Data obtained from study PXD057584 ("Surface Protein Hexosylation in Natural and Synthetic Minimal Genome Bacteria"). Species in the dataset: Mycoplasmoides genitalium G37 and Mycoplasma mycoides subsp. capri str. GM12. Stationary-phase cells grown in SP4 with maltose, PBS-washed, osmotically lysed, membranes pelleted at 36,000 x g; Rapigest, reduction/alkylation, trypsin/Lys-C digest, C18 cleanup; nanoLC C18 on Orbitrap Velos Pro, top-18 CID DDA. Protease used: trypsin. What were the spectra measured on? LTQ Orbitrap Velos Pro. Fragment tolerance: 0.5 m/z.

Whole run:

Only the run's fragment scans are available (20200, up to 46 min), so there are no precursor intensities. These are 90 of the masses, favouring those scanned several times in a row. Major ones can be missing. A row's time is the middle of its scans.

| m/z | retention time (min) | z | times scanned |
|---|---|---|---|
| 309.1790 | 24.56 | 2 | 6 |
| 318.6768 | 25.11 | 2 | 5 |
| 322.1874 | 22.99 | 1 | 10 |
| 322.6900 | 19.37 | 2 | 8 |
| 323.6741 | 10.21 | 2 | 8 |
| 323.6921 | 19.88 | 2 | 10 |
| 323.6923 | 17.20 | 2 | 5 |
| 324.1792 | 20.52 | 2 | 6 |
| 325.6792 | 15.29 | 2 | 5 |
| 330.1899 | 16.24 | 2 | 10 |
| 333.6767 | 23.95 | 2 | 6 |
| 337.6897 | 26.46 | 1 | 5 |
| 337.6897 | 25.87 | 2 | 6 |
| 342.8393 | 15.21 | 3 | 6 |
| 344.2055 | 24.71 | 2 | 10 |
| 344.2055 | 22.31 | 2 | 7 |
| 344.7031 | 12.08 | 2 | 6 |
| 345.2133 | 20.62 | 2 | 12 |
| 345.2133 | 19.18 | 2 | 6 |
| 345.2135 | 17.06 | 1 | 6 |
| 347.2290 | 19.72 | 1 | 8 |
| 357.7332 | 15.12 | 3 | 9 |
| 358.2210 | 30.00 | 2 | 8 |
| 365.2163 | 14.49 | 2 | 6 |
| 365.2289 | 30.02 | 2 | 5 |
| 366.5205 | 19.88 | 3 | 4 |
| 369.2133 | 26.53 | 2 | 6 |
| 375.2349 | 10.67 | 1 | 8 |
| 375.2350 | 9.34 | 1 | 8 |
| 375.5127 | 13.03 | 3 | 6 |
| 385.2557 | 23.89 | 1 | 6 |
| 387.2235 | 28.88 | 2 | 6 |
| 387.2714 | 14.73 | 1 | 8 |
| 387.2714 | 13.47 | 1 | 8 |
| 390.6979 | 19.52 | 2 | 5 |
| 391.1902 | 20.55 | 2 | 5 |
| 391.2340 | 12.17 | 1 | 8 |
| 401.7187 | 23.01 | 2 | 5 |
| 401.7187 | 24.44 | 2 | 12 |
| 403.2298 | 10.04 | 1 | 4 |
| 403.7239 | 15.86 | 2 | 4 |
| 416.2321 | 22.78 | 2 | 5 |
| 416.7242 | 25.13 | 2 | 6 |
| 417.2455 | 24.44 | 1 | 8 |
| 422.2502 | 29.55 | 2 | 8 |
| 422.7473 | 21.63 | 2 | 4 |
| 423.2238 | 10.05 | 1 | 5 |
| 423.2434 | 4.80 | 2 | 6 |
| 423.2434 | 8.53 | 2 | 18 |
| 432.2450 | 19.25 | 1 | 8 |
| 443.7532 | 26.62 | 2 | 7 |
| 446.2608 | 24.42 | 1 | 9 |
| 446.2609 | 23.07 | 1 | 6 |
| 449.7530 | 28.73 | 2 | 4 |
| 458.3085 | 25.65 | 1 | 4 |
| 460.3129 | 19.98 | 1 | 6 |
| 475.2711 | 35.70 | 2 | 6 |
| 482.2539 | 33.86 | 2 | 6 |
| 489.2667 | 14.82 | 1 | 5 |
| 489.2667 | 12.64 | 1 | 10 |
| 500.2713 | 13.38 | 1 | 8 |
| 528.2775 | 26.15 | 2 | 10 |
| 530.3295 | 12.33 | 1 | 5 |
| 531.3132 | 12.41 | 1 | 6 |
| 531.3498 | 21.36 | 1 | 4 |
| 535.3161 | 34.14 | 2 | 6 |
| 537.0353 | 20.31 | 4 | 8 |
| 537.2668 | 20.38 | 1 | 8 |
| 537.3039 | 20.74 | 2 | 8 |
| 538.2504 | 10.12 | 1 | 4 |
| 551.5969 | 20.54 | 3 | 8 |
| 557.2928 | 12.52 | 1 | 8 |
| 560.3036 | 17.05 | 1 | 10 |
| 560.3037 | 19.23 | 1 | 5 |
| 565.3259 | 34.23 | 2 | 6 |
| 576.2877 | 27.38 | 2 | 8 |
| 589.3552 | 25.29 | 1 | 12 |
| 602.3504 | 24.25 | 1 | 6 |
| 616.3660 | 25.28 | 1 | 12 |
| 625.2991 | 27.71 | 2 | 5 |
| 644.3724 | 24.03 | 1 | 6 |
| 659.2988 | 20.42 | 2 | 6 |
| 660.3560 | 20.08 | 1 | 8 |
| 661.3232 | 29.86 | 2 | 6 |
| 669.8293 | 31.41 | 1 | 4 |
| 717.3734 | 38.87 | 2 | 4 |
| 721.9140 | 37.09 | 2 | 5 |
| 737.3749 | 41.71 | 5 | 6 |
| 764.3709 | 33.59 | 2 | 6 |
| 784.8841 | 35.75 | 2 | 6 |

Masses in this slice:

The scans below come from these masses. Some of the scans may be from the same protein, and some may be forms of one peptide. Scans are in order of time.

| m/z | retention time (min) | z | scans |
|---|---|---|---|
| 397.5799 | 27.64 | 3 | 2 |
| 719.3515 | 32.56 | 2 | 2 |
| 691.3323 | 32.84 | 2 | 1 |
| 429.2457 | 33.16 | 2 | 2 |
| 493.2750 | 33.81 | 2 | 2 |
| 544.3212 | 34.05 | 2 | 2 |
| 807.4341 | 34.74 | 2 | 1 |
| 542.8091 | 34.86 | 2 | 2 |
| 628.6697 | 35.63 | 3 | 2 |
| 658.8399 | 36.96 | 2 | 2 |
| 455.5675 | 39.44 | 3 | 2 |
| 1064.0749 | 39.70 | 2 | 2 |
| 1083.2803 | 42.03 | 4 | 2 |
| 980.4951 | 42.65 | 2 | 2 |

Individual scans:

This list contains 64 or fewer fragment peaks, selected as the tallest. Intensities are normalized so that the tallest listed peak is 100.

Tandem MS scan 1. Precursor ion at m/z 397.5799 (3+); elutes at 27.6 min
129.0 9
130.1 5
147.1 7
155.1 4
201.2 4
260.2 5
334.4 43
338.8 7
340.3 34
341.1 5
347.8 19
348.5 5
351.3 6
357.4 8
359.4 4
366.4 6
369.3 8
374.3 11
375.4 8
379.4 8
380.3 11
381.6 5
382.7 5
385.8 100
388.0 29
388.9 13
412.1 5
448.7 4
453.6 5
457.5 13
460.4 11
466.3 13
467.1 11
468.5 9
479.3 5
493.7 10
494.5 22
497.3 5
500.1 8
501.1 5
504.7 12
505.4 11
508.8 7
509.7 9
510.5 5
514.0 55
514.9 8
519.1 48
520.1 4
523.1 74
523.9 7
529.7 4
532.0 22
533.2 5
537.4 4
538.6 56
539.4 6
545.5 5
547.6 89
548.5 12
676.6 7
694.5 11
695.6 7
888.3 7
Hits:
#1 PGTIKPHTVLK, probability 99%
Marked peaks: 547.6 -> y10^2, 523.1 -> b10^2, 514.0 -> b10-H2O^2, 519.1 -> y9^2, 347.8 -> y6^2, 466.3 -> b9^2, 457.5 -> b9-H2O^2, 694.5 -> y6, 460.4 -> y4, 468.5 -> y8^2, 357.4 -> b7-H2O^2, 369.3 -> b4, 147.1 -> y1, 366.4 -> b7^2, 497.3 -> b5, 260.2 -> y2, 479.3 -> b5-H2O, 155.1 -> b2, 359.4 -> y3

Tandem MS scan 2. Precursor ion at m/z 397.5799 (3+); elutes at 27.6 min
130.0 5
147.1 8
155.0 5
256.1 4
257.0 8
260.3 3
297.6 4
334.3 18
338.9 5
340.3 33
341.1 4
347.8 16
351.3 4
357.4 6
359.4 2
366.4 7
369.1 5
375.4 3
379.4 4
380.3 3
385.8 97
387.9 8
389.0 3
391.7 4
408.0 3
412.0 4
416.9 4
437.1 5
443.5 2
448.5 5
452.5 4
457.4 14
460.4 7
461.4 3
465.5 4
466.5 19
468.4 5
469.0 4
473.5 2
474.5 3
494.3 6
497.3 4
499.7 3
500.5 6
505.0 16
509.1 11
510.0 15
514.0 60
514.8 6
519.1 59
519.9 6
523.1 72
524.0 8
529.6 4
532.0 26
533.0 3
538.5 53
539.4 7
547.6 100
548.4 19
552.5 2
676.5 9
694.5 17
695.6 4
Same precursor as scan 1 and at about the same time. Shared peaks include scan 1's y1, y2, y3, y4, y6, y6^2, y9^2 and y10^2.
Hits:
#1 PGTIKPHTVLK, probability 99%
Marked peaks: 547.6 -> y10^2, 523.1 -> b10^2, 514.0 -> b10-H2O^2, 519.1 -> y9^2, 538.5 -> y10-H2O^2, 466.5 -> b9^2, 694.5 -> y6, 347.8 -> y6^2, 510.0 -> y9-H2O^2, 457.4 -> b9-H2O^2, 676.5 -> y6-H2O, 147.1 -> y1, 460.4 -> y4, 155.0 -> b2, 695.6 -> y6+i, 497.3 -> b5, 256.1 -> b3, 260.3 -> y2, 359.4 -> y3

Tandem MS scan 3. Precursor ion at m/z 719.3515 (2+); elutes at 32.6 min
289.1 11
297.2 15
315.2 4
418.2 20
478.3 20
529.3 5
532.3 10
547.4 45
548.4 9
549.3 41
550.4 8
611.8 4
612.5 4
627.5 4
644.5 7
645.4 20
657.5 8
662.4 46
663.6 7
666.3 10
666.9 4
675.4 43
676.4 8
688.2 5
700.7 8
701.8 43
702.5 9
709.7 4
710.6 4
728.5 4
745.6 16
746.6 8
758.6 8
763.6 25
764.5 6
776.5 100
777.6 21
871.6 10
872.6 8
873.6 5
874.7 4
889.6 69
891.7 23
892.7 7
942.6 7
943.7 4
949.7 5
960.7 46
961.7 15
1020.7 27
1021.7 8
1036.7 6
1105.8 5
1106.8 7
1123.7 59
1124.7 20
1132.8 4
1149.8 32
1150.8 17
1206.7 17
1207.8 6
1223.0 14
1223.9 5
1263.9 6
Hits:
#1 [+57.0215]-ASVYALTQEEGGR, probability 70%
Marked peaks: 776.5 -> y7, 889.6 -> y8, 1123.7 -> y10, 662.4 -> b6, 960.7 -> y9, 547.4 -> y5, 675.4 -> y6, 549.3 -> b5, 1149.8 -> b10, 1020.7 -> b9, 763.6 -> b7, 891.7 -> b8, 777.6 -> y7+i, 418.2 -> y4, 478.3 -> b4, 1124.7 -> y10+i, 1206.7 -> b11, 1150.8 -> b10+i, 745.6 -> b7-H2O, 961.7 -> y9+i, 297.2 -> b3-H2O, 1223.0 -> y11, 289.1 -> y3, 871.6 -> y8-H2O, 548.4 -> y5+i, 657.5 -> y6-H2O, 758.6 -> y7-H2O, 1021.7 -> b9+i, 550.4 -> b5+i, 746.6 -> b7-H2O+i, 676.4 -> y6+i, 942.6 -> y9-H2O, 644.5 -> b6-H2O, 663.6 -> b6+i, 1106.8 -> y10-NH3, 892.7 -> b8+i, 1207.8 -> b11+i, 764.5 -> b7+i, 1263.9 -> b12, 1105.8 -> y10-H2O, 1223.9 -> y11+i, 529.3 -> y5-H2O, 315.2 -> b3

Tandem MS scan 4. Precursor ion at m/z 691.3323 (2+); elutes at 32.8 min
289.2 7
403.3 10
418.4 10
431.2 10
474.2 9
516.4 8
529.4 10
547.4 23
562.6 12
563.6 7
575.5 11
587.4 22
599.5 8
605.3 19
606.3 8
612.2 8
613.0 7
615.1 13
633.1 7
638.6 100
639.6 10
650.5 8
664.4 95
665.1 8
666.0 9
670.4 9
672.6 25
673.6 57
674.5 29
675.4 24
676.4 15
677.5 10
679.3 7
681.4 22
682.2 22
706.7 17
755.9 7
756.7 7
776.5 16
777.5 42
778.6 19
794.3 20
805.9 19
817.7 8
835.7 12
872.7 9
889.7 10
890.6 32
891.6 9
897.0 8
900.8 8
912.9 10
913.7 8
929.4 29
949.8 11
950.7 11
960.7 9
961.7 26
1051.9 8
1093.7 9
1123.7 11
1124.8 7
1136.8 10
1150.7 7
Hits:
#1 ASVYALTQ[+0.9840]EEGGR, probability 98%
Marked peaks: 777.5 -> y7, 890.6 -> y8, 961.7 -> y9, 547.4 -> y5, 587.4 -> b6-H2O, 778.6 -> y7+i, 605.3 -> b6, 706.7 -> b7, 835.7 -> b8, 418.4 -> y4, 403.3 -> b4-H2O, 529.4 -> y5-H2O, 474.2 -> b5-H2O, 1093.7 -> b10, 891.6 -> y8+i, 606.3 -> b6+i, 817.7 -> b8-H2O, 289.2 -> y3, 1150.7 -> b11

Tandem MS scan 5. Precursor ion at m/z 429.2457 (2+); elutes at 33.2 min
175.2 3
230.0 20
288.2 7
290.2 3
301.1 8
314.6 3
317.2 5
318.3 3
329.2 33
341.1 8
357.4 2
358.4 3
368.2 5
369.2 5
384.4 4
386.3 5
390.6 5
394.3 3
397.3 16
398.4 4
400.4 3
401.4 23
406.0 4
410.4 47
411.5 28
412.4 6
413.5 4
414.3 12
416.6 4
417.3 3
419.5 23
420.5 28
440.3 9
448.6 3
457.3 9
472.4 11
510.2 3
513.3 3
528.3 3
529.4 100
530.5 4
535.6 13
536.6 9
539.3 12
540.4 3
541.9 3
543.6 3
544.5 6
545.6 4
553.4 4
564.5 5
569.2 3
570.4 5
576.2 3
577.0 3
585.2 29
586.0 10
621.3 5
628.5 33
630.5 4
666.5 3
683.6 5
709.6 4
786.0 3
Hits:
#1 DNVGALLR, probability 99%
Marked peaks: 529.4 -> y5, 628.5 -> y6, 329.2 -> b3, 420.5 -> precursor-H2O^2, 401.4 -> y3, 230.0 -> b2, 472.4 -> y4, 440.3 -> b5-NH3, 457.3 -> b5, 301.1 -> a3, 288.2 -> y2, 386.3 -> b4, 683.6 -> b7, 570.4 -> b6, 368.2 -> b4-H2O, 553.4 -> b6-NH3, 530.5 -> y5+i, 175.2 -> y1

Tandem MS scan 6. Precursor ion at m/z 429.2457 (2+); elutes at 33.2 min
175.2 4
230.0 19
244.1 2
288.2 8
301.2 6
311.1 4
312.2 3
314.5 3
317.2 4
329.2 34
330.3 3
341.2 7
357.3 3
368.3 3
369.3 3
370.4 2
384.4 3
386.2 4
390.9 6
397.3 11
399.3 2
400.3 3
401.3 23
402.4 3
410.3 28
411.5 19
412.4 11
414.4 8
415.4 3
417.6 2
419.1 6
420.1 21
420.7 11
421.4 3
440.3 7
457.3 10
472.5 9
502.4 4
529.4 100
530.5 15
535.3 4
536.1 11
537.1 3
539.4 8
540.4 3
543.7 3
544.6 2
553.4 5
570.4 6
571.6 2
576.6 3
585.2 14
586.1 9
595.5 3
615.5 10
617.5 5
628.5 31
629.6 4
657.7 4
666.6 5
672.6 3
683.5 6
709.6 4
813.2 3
Same precursor as scan 5 and at about the same time. The peaks in common include scan 5's b6, b7, y1, y2, y3, y4, y5 and y6.
Hits:
#1 DNVGALLR, probability 99%
Marked peaks: 529.4 -> y5, 329.2 -> b3, 628.5 -> y6, 401.3 -> y3, 420.1 -> precursor-H2O^2, 230.0 -> b2, 530.5 -> y5+i, 457.3 -> b5, 472.5 -> y4, 288.2 -> y2, 440.3 -> b5-NH3, 301.2 -> a3, 683.5 -> b7, 570.4 -> b6, 553.4 -> b6-NH3, 386.2 -> b4, 311.1 -> b3-H2O, 175.2 -> y1, 629.6 -> y6+i, 384.4 -> y3-NH3, 402.4 -> y3+i

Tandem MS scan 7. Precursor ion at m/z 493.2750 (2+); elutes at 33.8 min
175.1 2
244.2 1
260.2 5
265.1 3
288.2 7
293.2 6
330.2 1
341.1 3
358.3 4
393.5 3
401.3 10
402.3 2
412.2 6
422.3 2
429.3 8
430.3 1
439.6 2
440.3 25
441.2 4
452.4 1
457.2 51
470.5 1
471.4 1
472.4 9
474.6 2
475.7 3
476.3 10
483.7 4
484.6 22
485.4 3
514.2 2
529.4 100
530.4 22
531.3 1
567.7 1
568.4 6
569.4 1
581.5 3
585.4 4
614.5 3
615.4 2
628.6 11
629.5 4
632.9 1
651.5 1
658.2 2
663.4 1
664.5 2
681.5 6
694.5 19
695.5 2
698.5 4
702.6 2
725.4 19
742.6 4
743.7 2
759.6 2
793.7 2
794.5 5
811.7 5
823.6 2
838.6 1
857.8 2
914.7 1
Compared with scan 5, this peptide measures about 128.06 Da heavier. Shared peaks include scan 5's y1, y2, y3, y4, y5 and y6. Shifted by that mass: that scan's b2 to 358.3 (b4 here), b3 to 457.2 (b5 here), b5 to 585.4 (b7 here), b6 to 698.5 (b8 here), b7 to 811.7 (b9 here).
Hits:
#1 AGDNVGALLR, probability 99%
Marked peaks: 529.4 -> y5, 457.2 -> b5, 440.3 -> b5-NH3, 530.4 -> y5+i, 484.6 -> precursor-H2O^2, 628.6 -> y6, 401.3 -> y3, 472.4 -> y4, 429.3 -> y8^2 or a5, 288.2 -> y2, 681.5 -> b8-NH3, 568.4 -> b7-NH3, 811.7 -> b9, 794.5 -> b9-NH3, 585.4 -> b7, 742.6 -> y7, 629.5 -> y6+i, 441.2 -> b5-NH3+i, 698.5 -> b8, 358.3 -> b4, 341.1 -> b4-NH3, 175.1 -> y1, 402.3 -> y3+i, 743.7 -> y7+i, 569.4 -> b7-NH3+i

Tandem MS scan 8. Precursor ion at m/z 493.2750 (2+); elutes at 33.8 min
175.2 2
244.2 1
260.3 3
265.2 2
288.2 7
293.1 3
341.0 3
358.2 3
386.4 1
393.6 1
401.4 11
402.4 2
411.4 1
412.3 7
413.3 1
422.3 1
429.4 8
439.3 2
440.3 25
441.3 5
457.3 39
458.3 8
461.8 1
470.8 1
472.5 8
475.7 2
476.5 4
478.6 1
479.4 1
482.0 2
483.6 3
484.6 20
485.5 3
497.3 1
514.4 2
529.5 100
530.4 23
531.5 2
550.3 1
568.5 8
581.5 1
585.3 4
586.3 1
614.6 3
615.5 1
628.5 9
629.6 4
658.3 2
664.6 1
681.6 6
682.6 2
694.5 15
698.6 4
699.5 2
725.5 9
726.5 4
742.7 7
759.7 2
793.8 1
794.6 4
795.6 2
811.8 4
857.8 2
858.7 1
Same precursor as scan 7 and at about the same time. The peaks in common include that scan's b7, b8, y2, y3, y4, y5, y6 and y7.
Hits:
#1 AGDNVGALLR, probability 99%
Marked peaks: 529.5 -> y5, 457.3 -> b5, 440.3 -> b5-NH3, 530.4 -> y5+i, 484.6 -> precursor-H2O^2, 401.4 -> y3, 725.5 -> y7-NH3, 628.5 -> y6, 458.3 -> b5+i, 472.5 -> y4, 288.2 -> y2, 742.7 -> y7, 441.3 -> b5-NH3+i, 585.3 -> b7, 629.6 -> y6+i, 726.5 -> y7-NH3+i, 698.6 -> b8, 794.6 -> b9-NH3, 358.2 -> b4, 439.3 -> b5-H2O, 402.4 -> y3+i, 699.5 -> b8+i, 795.6 -> b9-NH3+i, 586.3 -> b7+i

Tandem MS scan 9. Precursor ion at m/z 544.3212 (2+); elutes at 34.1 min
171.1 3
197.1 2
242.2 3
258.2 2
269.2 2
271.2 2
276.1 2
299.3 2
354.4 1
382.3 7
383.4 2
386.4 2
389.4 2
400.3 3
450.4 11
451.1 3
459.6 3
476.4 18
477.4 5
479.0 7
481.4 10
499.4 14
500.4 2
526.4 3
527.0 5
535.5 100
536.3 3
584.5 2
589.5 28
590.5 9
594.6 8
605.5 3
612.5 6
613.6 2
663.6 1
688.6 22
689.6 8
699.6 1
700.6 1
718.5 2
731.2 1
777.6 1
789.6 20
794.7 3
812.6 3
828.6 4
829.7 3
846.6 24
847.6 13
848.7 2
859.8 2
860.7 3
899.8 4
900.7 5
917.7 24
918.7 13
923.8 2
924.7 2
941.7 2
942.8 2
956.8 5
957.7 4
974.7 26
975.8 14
Hits:
#1 IGAGTVISIEK, probability 99%
Marked peaks: 535.5 -> precursor-H2O^2, 589.5 -> y5, 974.7 -> y10, 846.6 -> y8, 917.7 -> y9, 688.6 -> y6, 789.6 -> y7, 476.4 -> y4, 975.8 -> y10+i, 499.4 -> b6, 847.6 -> y8+i, 918.7 -> y9+i, 450.4 -> y9-H2O^2, 481.4 -> b6-H2O, 590.5 -> y5+i, 594.6 -> b7-H2O, 689.6 -> y6+i, 382.3 -> b5-H2O, 612.5 -> b7, 477.4 -> y4+i, 828.6 -> y8-H2O, 812.6 -> b9, 171.1 -> b2, 794.7 -> b9-H2O, 400.3 -> b5, 242.2 -> b3, 584.5 -> a7, 389.4 -> y3, 258.2 -> y2-H2O, 941.7 -> b10, 383.4 -> b5-H2O+i, 500.4 -> b6+i, 613.6 -> b7+i, 299.3 -> b4, 699.6 -> b8

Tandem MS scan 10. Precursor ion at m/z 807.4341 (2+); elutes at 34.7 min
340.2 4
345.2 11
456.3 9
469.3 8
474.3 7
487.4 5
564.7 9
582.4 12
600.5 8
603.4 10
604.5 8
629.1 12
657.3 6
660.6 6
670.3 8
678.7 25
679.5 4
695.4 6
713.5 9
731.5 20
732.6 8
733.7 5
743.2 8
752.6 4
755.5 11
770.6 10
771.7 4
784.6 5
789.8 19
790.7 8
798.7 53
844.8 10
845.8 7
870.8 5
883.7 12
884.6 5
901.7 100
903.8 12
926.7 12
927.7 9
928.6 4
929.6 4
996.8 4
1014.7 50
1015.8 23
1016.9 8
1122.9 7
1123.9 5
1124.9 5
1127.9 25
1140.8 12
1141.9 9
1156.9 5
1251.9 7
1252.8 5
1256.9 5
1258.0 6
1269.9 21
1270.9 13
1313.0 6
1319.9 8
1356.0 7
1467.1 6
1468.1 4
Hits:
#1 EEVEIIGLKEEPTK, probability 99%
Marked peaks: 901.7 -> y8, 798.7 -> precursor-H2O^2, 1014.7 -> y9, 678.7 -> y12^2, 1127.9 -> y10, 1015.8 -> y9+i, 1269.9 -> b11, 731.5 -> y6, 1270.9 -> b11+i, 1140.8 -> b10, 883.7 -> b8, 582.4 -> b5-H2O, 629.1 -> y11^2, 603.4 -> y5, 844.8 -> y7, 770.6 -> b7, 564.7 -> y10^2, 713.5 -> b6, 456.3 -> y4-H2O, 1141.9 -> b10+i, 600.5 -> b5, 732.6 -> y6+i, 743.2 -> y13^2, 469.3 -> b4-H2O, 1356.0 -> y12, 1122.9 -> b10-H2O, 474.3 -> y4, 1251.9 -> b11-H2O, 695.4 -> b6-H2O, 1467.1 -> y13-H2O, 487.4 -> b4, 1256.9 -> y11, 340.2 -> b3-H2O, 752.6 -> b7-H2O, 996.8 -> y9-H2O, 1468.1 -> y13-H2O+i, 771.7 -> b7+i

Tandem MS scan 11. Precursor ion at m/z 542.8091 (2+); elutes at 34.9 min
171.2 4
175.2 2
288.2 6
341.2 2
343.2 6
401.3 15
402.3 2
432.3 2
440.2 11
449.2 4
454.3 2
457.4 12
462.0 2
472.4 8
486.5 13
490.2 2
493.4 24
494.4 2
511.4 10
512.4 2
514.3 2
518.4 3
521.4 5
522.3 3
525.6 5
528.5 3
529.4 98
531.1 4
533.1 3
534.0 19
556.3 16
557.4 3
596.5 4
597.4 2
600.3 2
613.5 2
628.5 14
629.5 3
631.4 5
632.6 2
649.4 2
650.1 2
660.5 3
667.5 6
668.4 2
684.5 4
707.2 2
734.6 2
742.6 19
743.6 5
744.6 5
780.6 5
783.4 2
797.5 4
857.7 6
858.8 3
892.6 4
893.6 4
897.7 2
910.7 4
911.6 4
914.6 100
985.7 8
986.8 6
Relative to scan 7, this peptide measures about 99.07 Da heavier. The peaks in common include that scan's y1, y2, y3, y4, y5, y6 and y7. Shifted by that mass: that scan's b4 to 457.4 (b5 here), b5 to 556.3 (b6 here), b7 to 684.5 (b8 here), b8 to 797.5 (b9 here), b9 to 910.7 (b10 here).
Hits:
#1 VAGDNVGALLR, probability 99%
Marked peaks: 914.6 -> y9, 529.4 -> y5, 493.4 -> y10^2, 534.0 -> precursor-H2O^2, 742.6 -> y7, 556.3 -> b6, 401.3 -> y3, 628.5 -> y6, 457.4 -> b5, 440.2 -> b5-NH3, 511.4 -> y5-H2O, 985.7 -> y10, 472.4 -> y4, 343.2 -> b4, 986.8 -> y10+i, 667.5 -> b8-NH3, 288.2 -> y2, 780.6 -> b9-NH3, 743.6 -> y7+i, 892.6 -> b10-H2O, 797.5 -> b9, 596.5 -> b7-NH3, 910.7 -> b10, 171.2 -> b2, 684.5 -> b8, 557.4 -> b6+i, 629.5 -> y6+i, 454.3 -> y4-H2O, 613.5 -> b7, 597.4 -> b7-NH3+i, 402.3 -> y3+i, 668.4 -> b8-NH3+i, 175.2 -> y1

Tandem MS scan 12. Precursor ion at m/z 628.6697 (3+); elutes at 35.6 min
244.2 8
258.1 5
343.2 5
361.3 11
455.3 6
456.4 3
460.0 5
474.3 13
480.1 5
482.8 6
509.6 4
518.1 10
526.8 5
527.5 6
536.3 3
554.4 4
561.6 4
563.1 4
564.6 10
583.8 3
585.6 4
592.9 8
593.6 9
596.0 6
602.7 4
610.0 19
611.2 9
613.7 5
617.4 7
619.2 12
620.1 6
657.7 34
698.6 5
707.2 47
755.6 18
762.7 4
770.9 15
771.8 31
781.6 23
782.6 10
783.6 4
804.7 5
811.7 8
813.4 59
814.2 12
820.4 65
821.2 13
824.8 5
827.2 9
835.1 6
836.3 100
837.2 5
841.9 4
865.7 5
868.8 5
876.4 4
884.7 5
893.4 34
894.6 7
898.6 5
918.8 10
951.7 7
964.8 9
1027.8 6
Hits:
#1 VNEEVEIIGLKE[+57.0215]EPTK, probability 40%
#2 VNEEVEIIGLK[+57.0215]EEPTK, probability 30%
Marked peaks (best match): 836.3 -> y14^2, 813.4 -> b7, 707.2 -> y12^2, 893.4 -> y15^2, 657.7 -> y11^2, 771.8 -> y13^2, 770.9 -> b13^2, 474.3 -> y4, 827.2 -> y14-H2O^2, 592.9 -> y10^2, 343.2 -> b3, 536.3 -> y9^2

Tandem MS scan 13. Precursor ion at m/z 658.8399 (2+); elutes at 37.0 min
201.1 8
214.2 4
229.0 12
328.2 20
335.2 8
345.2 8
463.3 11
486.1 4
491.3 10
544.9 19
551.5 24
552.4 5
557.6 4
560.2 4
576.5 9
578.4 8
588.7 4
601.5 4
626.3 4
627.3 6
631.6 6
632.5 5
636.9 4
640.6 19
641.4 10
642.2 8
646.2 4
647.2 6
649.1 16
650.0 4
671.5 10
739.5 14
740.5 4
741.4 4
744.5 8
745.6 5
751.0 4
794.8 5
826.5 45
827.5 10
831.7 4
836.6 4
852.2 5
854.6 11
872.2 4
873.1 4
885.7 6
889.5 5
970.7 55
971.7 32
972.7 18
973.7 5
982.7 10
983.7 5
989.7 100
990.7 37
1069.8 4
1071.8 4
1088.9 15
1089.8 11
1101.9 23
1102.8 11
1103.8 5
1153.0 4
Hits:
#1 DLVYSYLQSTK, probability 99%
Marked peaks: 989.7 -> y8, 826.5 -> y7, 990.7 -> y8+i, 328.2 -> b3, 544.9 -> y9^2, 1088.9 -> y9, 739.5 -> y6, 229.0 -> b2, 1089.8 -> y9+i, 854.6 -> b7, 463.3 -> y4, 827.5 -> y7+i, 982.7 -> b8, 491.3 -> b4, 576.5 -> y5, 578.4 -> b5, 335.2 -> y3, 983.7 -> b8+i, 601.5 -> y10^2, 560.2 -> b5-H2O, 836.6 -> b7-H2O, 740.5 -> y6+i

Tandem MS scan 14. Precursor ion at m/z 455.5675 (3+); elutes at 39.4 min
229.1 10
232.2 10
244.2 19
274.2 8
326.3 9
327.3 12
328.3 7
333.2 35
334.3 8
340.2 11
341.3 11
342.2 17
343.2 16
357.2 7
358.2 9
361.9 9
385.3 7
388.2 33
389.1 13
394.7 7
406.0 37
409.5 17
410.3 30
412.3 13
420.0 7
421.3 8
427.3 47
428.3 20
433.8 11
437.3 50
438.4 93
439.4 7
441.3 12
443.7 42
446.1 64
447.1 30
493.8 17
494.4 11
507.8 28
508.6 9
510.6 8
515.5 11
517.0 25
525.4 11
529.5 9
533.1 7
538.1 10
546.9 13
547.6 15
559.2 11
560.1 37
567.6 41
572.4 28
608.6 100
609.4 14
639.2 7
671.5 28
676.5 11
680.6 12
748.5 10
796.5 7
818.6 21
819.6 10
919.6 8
Hits:
#1 MPVEDVFTITGR, probability 99%
Marked peaks: 446.1 -> y8-H2O^2 or y4, 567.6 -> b10^2, 333.2 -> y3, 671.5 -> b6, 572.4 -> b5, 517.0 -> b9^2, 818.6 -> b7, 547.6 -> y5, 232.2 -> y2, 229.1 -> b2, 819.6 -> b7+i, 529.5 -> y5-H2O, 919.6 -> b8

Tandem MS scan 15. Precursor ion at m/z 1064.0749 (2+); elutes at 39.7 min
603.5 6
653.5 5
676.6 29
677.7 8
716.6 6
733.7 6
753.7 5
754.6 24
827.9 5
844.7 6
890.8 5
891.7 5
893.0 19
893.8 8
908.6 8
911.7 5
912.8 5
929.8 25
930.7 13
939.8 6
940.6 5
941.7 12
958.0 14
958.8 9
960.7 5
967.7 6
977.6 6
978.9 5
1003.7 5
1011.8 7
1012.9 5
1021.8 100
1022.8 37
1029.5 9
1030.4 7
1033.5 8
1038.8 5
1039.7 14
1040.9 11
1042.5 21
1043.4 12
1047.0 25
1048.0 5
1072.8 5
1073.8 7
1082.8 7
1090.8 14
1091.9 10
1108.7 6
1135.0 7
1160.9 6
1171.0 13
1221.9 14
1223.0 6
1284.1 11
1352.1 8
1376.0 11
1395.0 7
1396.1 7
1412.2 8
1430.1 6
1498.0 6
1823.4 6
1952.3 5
Hits:
#1 NVEMEIQLIKPVAVEEGTK, probability 99%
Marked peaks: 929.8 -> y9, 1039.7 -> y10-H2O, 1171.0 -> y11, 930.7 -> y9+i, 1284.1 -> y12, 1040.9 -> y10-H2O+i, 1412.2 -> y13, 603.5 -> b5, 733.7 -> y7, 844.7 -> b7, 939.8 -> b8-H2O, 1823.4 -> b16, 911.7 -> y9-H2O

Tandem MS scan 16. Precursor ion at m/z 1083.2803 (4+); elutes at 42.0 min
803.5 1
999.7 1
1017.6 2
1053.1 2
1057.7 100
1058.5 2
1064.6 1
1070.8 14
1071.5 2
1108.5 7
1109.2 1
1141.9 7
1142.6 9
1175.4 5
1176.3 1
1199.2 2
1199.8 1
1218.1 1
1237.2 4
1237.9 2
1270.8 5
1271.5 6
Hits: no reliable match

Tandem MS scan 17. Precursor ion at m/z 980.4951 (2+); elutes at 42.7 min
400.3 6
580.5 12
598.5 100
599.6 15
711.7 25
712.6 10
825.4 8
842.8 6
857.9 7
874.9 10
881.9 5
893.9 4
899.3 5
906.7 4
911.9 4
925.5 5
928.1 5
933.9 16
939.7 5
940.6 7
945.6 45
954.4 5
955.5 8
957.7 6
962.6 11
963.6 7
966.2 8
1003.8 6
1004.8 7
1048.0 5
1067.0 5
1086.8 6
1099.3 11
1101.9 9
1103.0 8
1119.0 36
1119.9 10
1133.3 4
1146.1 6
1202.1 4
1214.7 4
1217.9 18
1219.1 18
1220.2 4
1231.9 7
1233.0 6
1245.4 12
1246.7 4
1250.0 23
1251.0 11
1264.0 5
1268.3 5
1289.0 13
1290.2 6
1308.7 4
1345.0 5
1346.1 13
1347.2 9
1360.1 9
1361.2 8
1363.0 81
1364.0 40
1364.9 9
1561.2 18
Hits:
#1 INELMAAVDEYIPTPQR, probability 99%
Marked peaks: 598.5 -> y5, 1363.0 -> b12, 1364.0 -> b12+i, 1119.0 -> y9, 711.7 -> y6, 1250.0 -> b11, 1561.2 -> b14, 1217.9 -> y10, 599.6 -> y5+i, 1289.0 -> y11, 1346.1 -> b12-NH3, 1251.0 -> b11+i, 1119.9 -> y9+i, 874.9 -> y7, 712.6 -> y6+i, 1360.1 -> y12, 1101.9 -> y9-NH3, 1347.2 -> b12-NH3+i, 1361.2 -> y12+i, 1231.9 -> b11-H2O, 857.9 -> y7-NH3, 1290.2 -> y11+i, 1086.8 -> b10, 842.8 -> b8, 1003.8 -> y8, 957.7 -> b9, 939.7 -> b9-H2O, 1345.0 -> b12-H2O

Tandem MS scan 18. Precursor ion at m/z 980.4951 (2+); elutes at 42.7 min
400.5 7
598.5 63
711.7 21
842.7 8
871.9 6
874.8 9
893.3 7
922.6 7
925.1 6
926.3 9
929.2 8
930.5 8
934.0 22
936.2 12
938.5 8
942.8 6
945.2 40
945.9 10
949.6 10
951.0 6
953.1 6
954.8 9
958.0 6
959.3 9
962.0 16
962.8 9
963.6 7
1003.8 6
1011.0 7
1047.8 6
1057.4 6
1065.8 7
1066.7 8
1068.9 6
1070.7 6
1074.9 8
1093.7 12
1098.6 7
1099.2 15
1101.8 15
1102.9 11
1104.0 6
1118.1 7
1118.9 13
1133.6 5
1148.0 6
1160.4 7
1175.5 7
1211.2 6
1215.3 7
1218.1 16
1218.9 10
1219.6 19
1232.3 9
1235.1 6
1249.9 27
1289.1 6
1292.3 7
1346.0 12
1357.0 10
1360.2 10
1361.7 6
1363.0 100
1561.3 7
The same precursor as scan 17 and at about the same time. Shared peaks include scan 17's b12, y5, y6, y7, y8, y9, y10 and y11.
Hits:
#1 INELMAAVDEYIPTPQR, probability 99%
Marked peaks: 1363.0 -> b12, 598.5 -> y5, 1249.9 -> b11, 711.7 -> y6, 1218.1 -> y10, 1101.8 -> y9-NH3, 1118.9 -> y9, 1346.0 -> b12-NH3, 1102.9 -> y9-NH3+i, 1218.9 -> y10+i, 874.8 -> y7, 842.7 -> b8, 400.5 -> y3, 1068.9 -> b10-H2O, 1003.8 -> y8, 1289.1 -> y11

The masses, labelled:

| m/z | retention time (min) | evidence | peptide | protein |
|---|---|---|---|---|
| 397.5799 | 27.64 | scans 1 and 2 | PGTIKPHTVLK | tuf |
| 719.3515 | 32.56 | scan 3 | [+57.0215]-ASVYALTQEEGGR (uncertain) | tuf, if the peptide is right |
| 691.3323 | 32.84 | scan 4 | ASVYALTQ[+0.9840]EEGGR | tuf |
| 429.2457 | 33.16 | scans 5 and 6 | DNVGALLR | tuf |
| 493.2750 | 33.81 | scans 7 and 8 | AGDNVGALLR | tuf |
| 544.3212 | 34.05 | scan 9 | IGAGTVISIEK | tuf |
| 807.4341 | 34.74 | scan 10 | EEVEIIGLKEEPTK | tuf |
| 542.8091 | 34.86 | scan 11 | VAGDNVGALLR | tuf |
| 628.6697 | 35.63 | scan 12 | VNEEVEIIGLKE[+57.0215]EPTK (only a guess) | tuf, if the peptide is right |
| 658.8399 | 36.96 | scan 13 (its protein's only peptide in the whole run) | DLVYSYLQSTK | RNAP delta factor (A0AAE2EI03) (rests on one peptide) |
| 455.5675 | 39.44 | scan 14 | MPVEDVFTITGR | tuf |
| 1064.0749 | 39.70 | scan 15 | NVEMEIQLIKPVAVEEGTK | tuf |
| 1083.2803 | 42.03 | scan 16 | unassigned | - |
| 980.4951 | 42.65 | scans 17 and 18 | INELMAAVDEYIPTPQR | tuf |

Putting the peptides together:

- Scans 1, 2, 4, 5, 6, 7, 8, 9, 10, 11, 14, 15, 17 and 18: 10 peptides of Elongation factor Tu (tuf, Q6MU81, Mycoplasma mycoides). These scans cover residues 189-205, 213-224, 241-254, 271-281, 297-320, 357-375 and 385-395 of its 395 residues. Scans 3 and 12 may belong here too.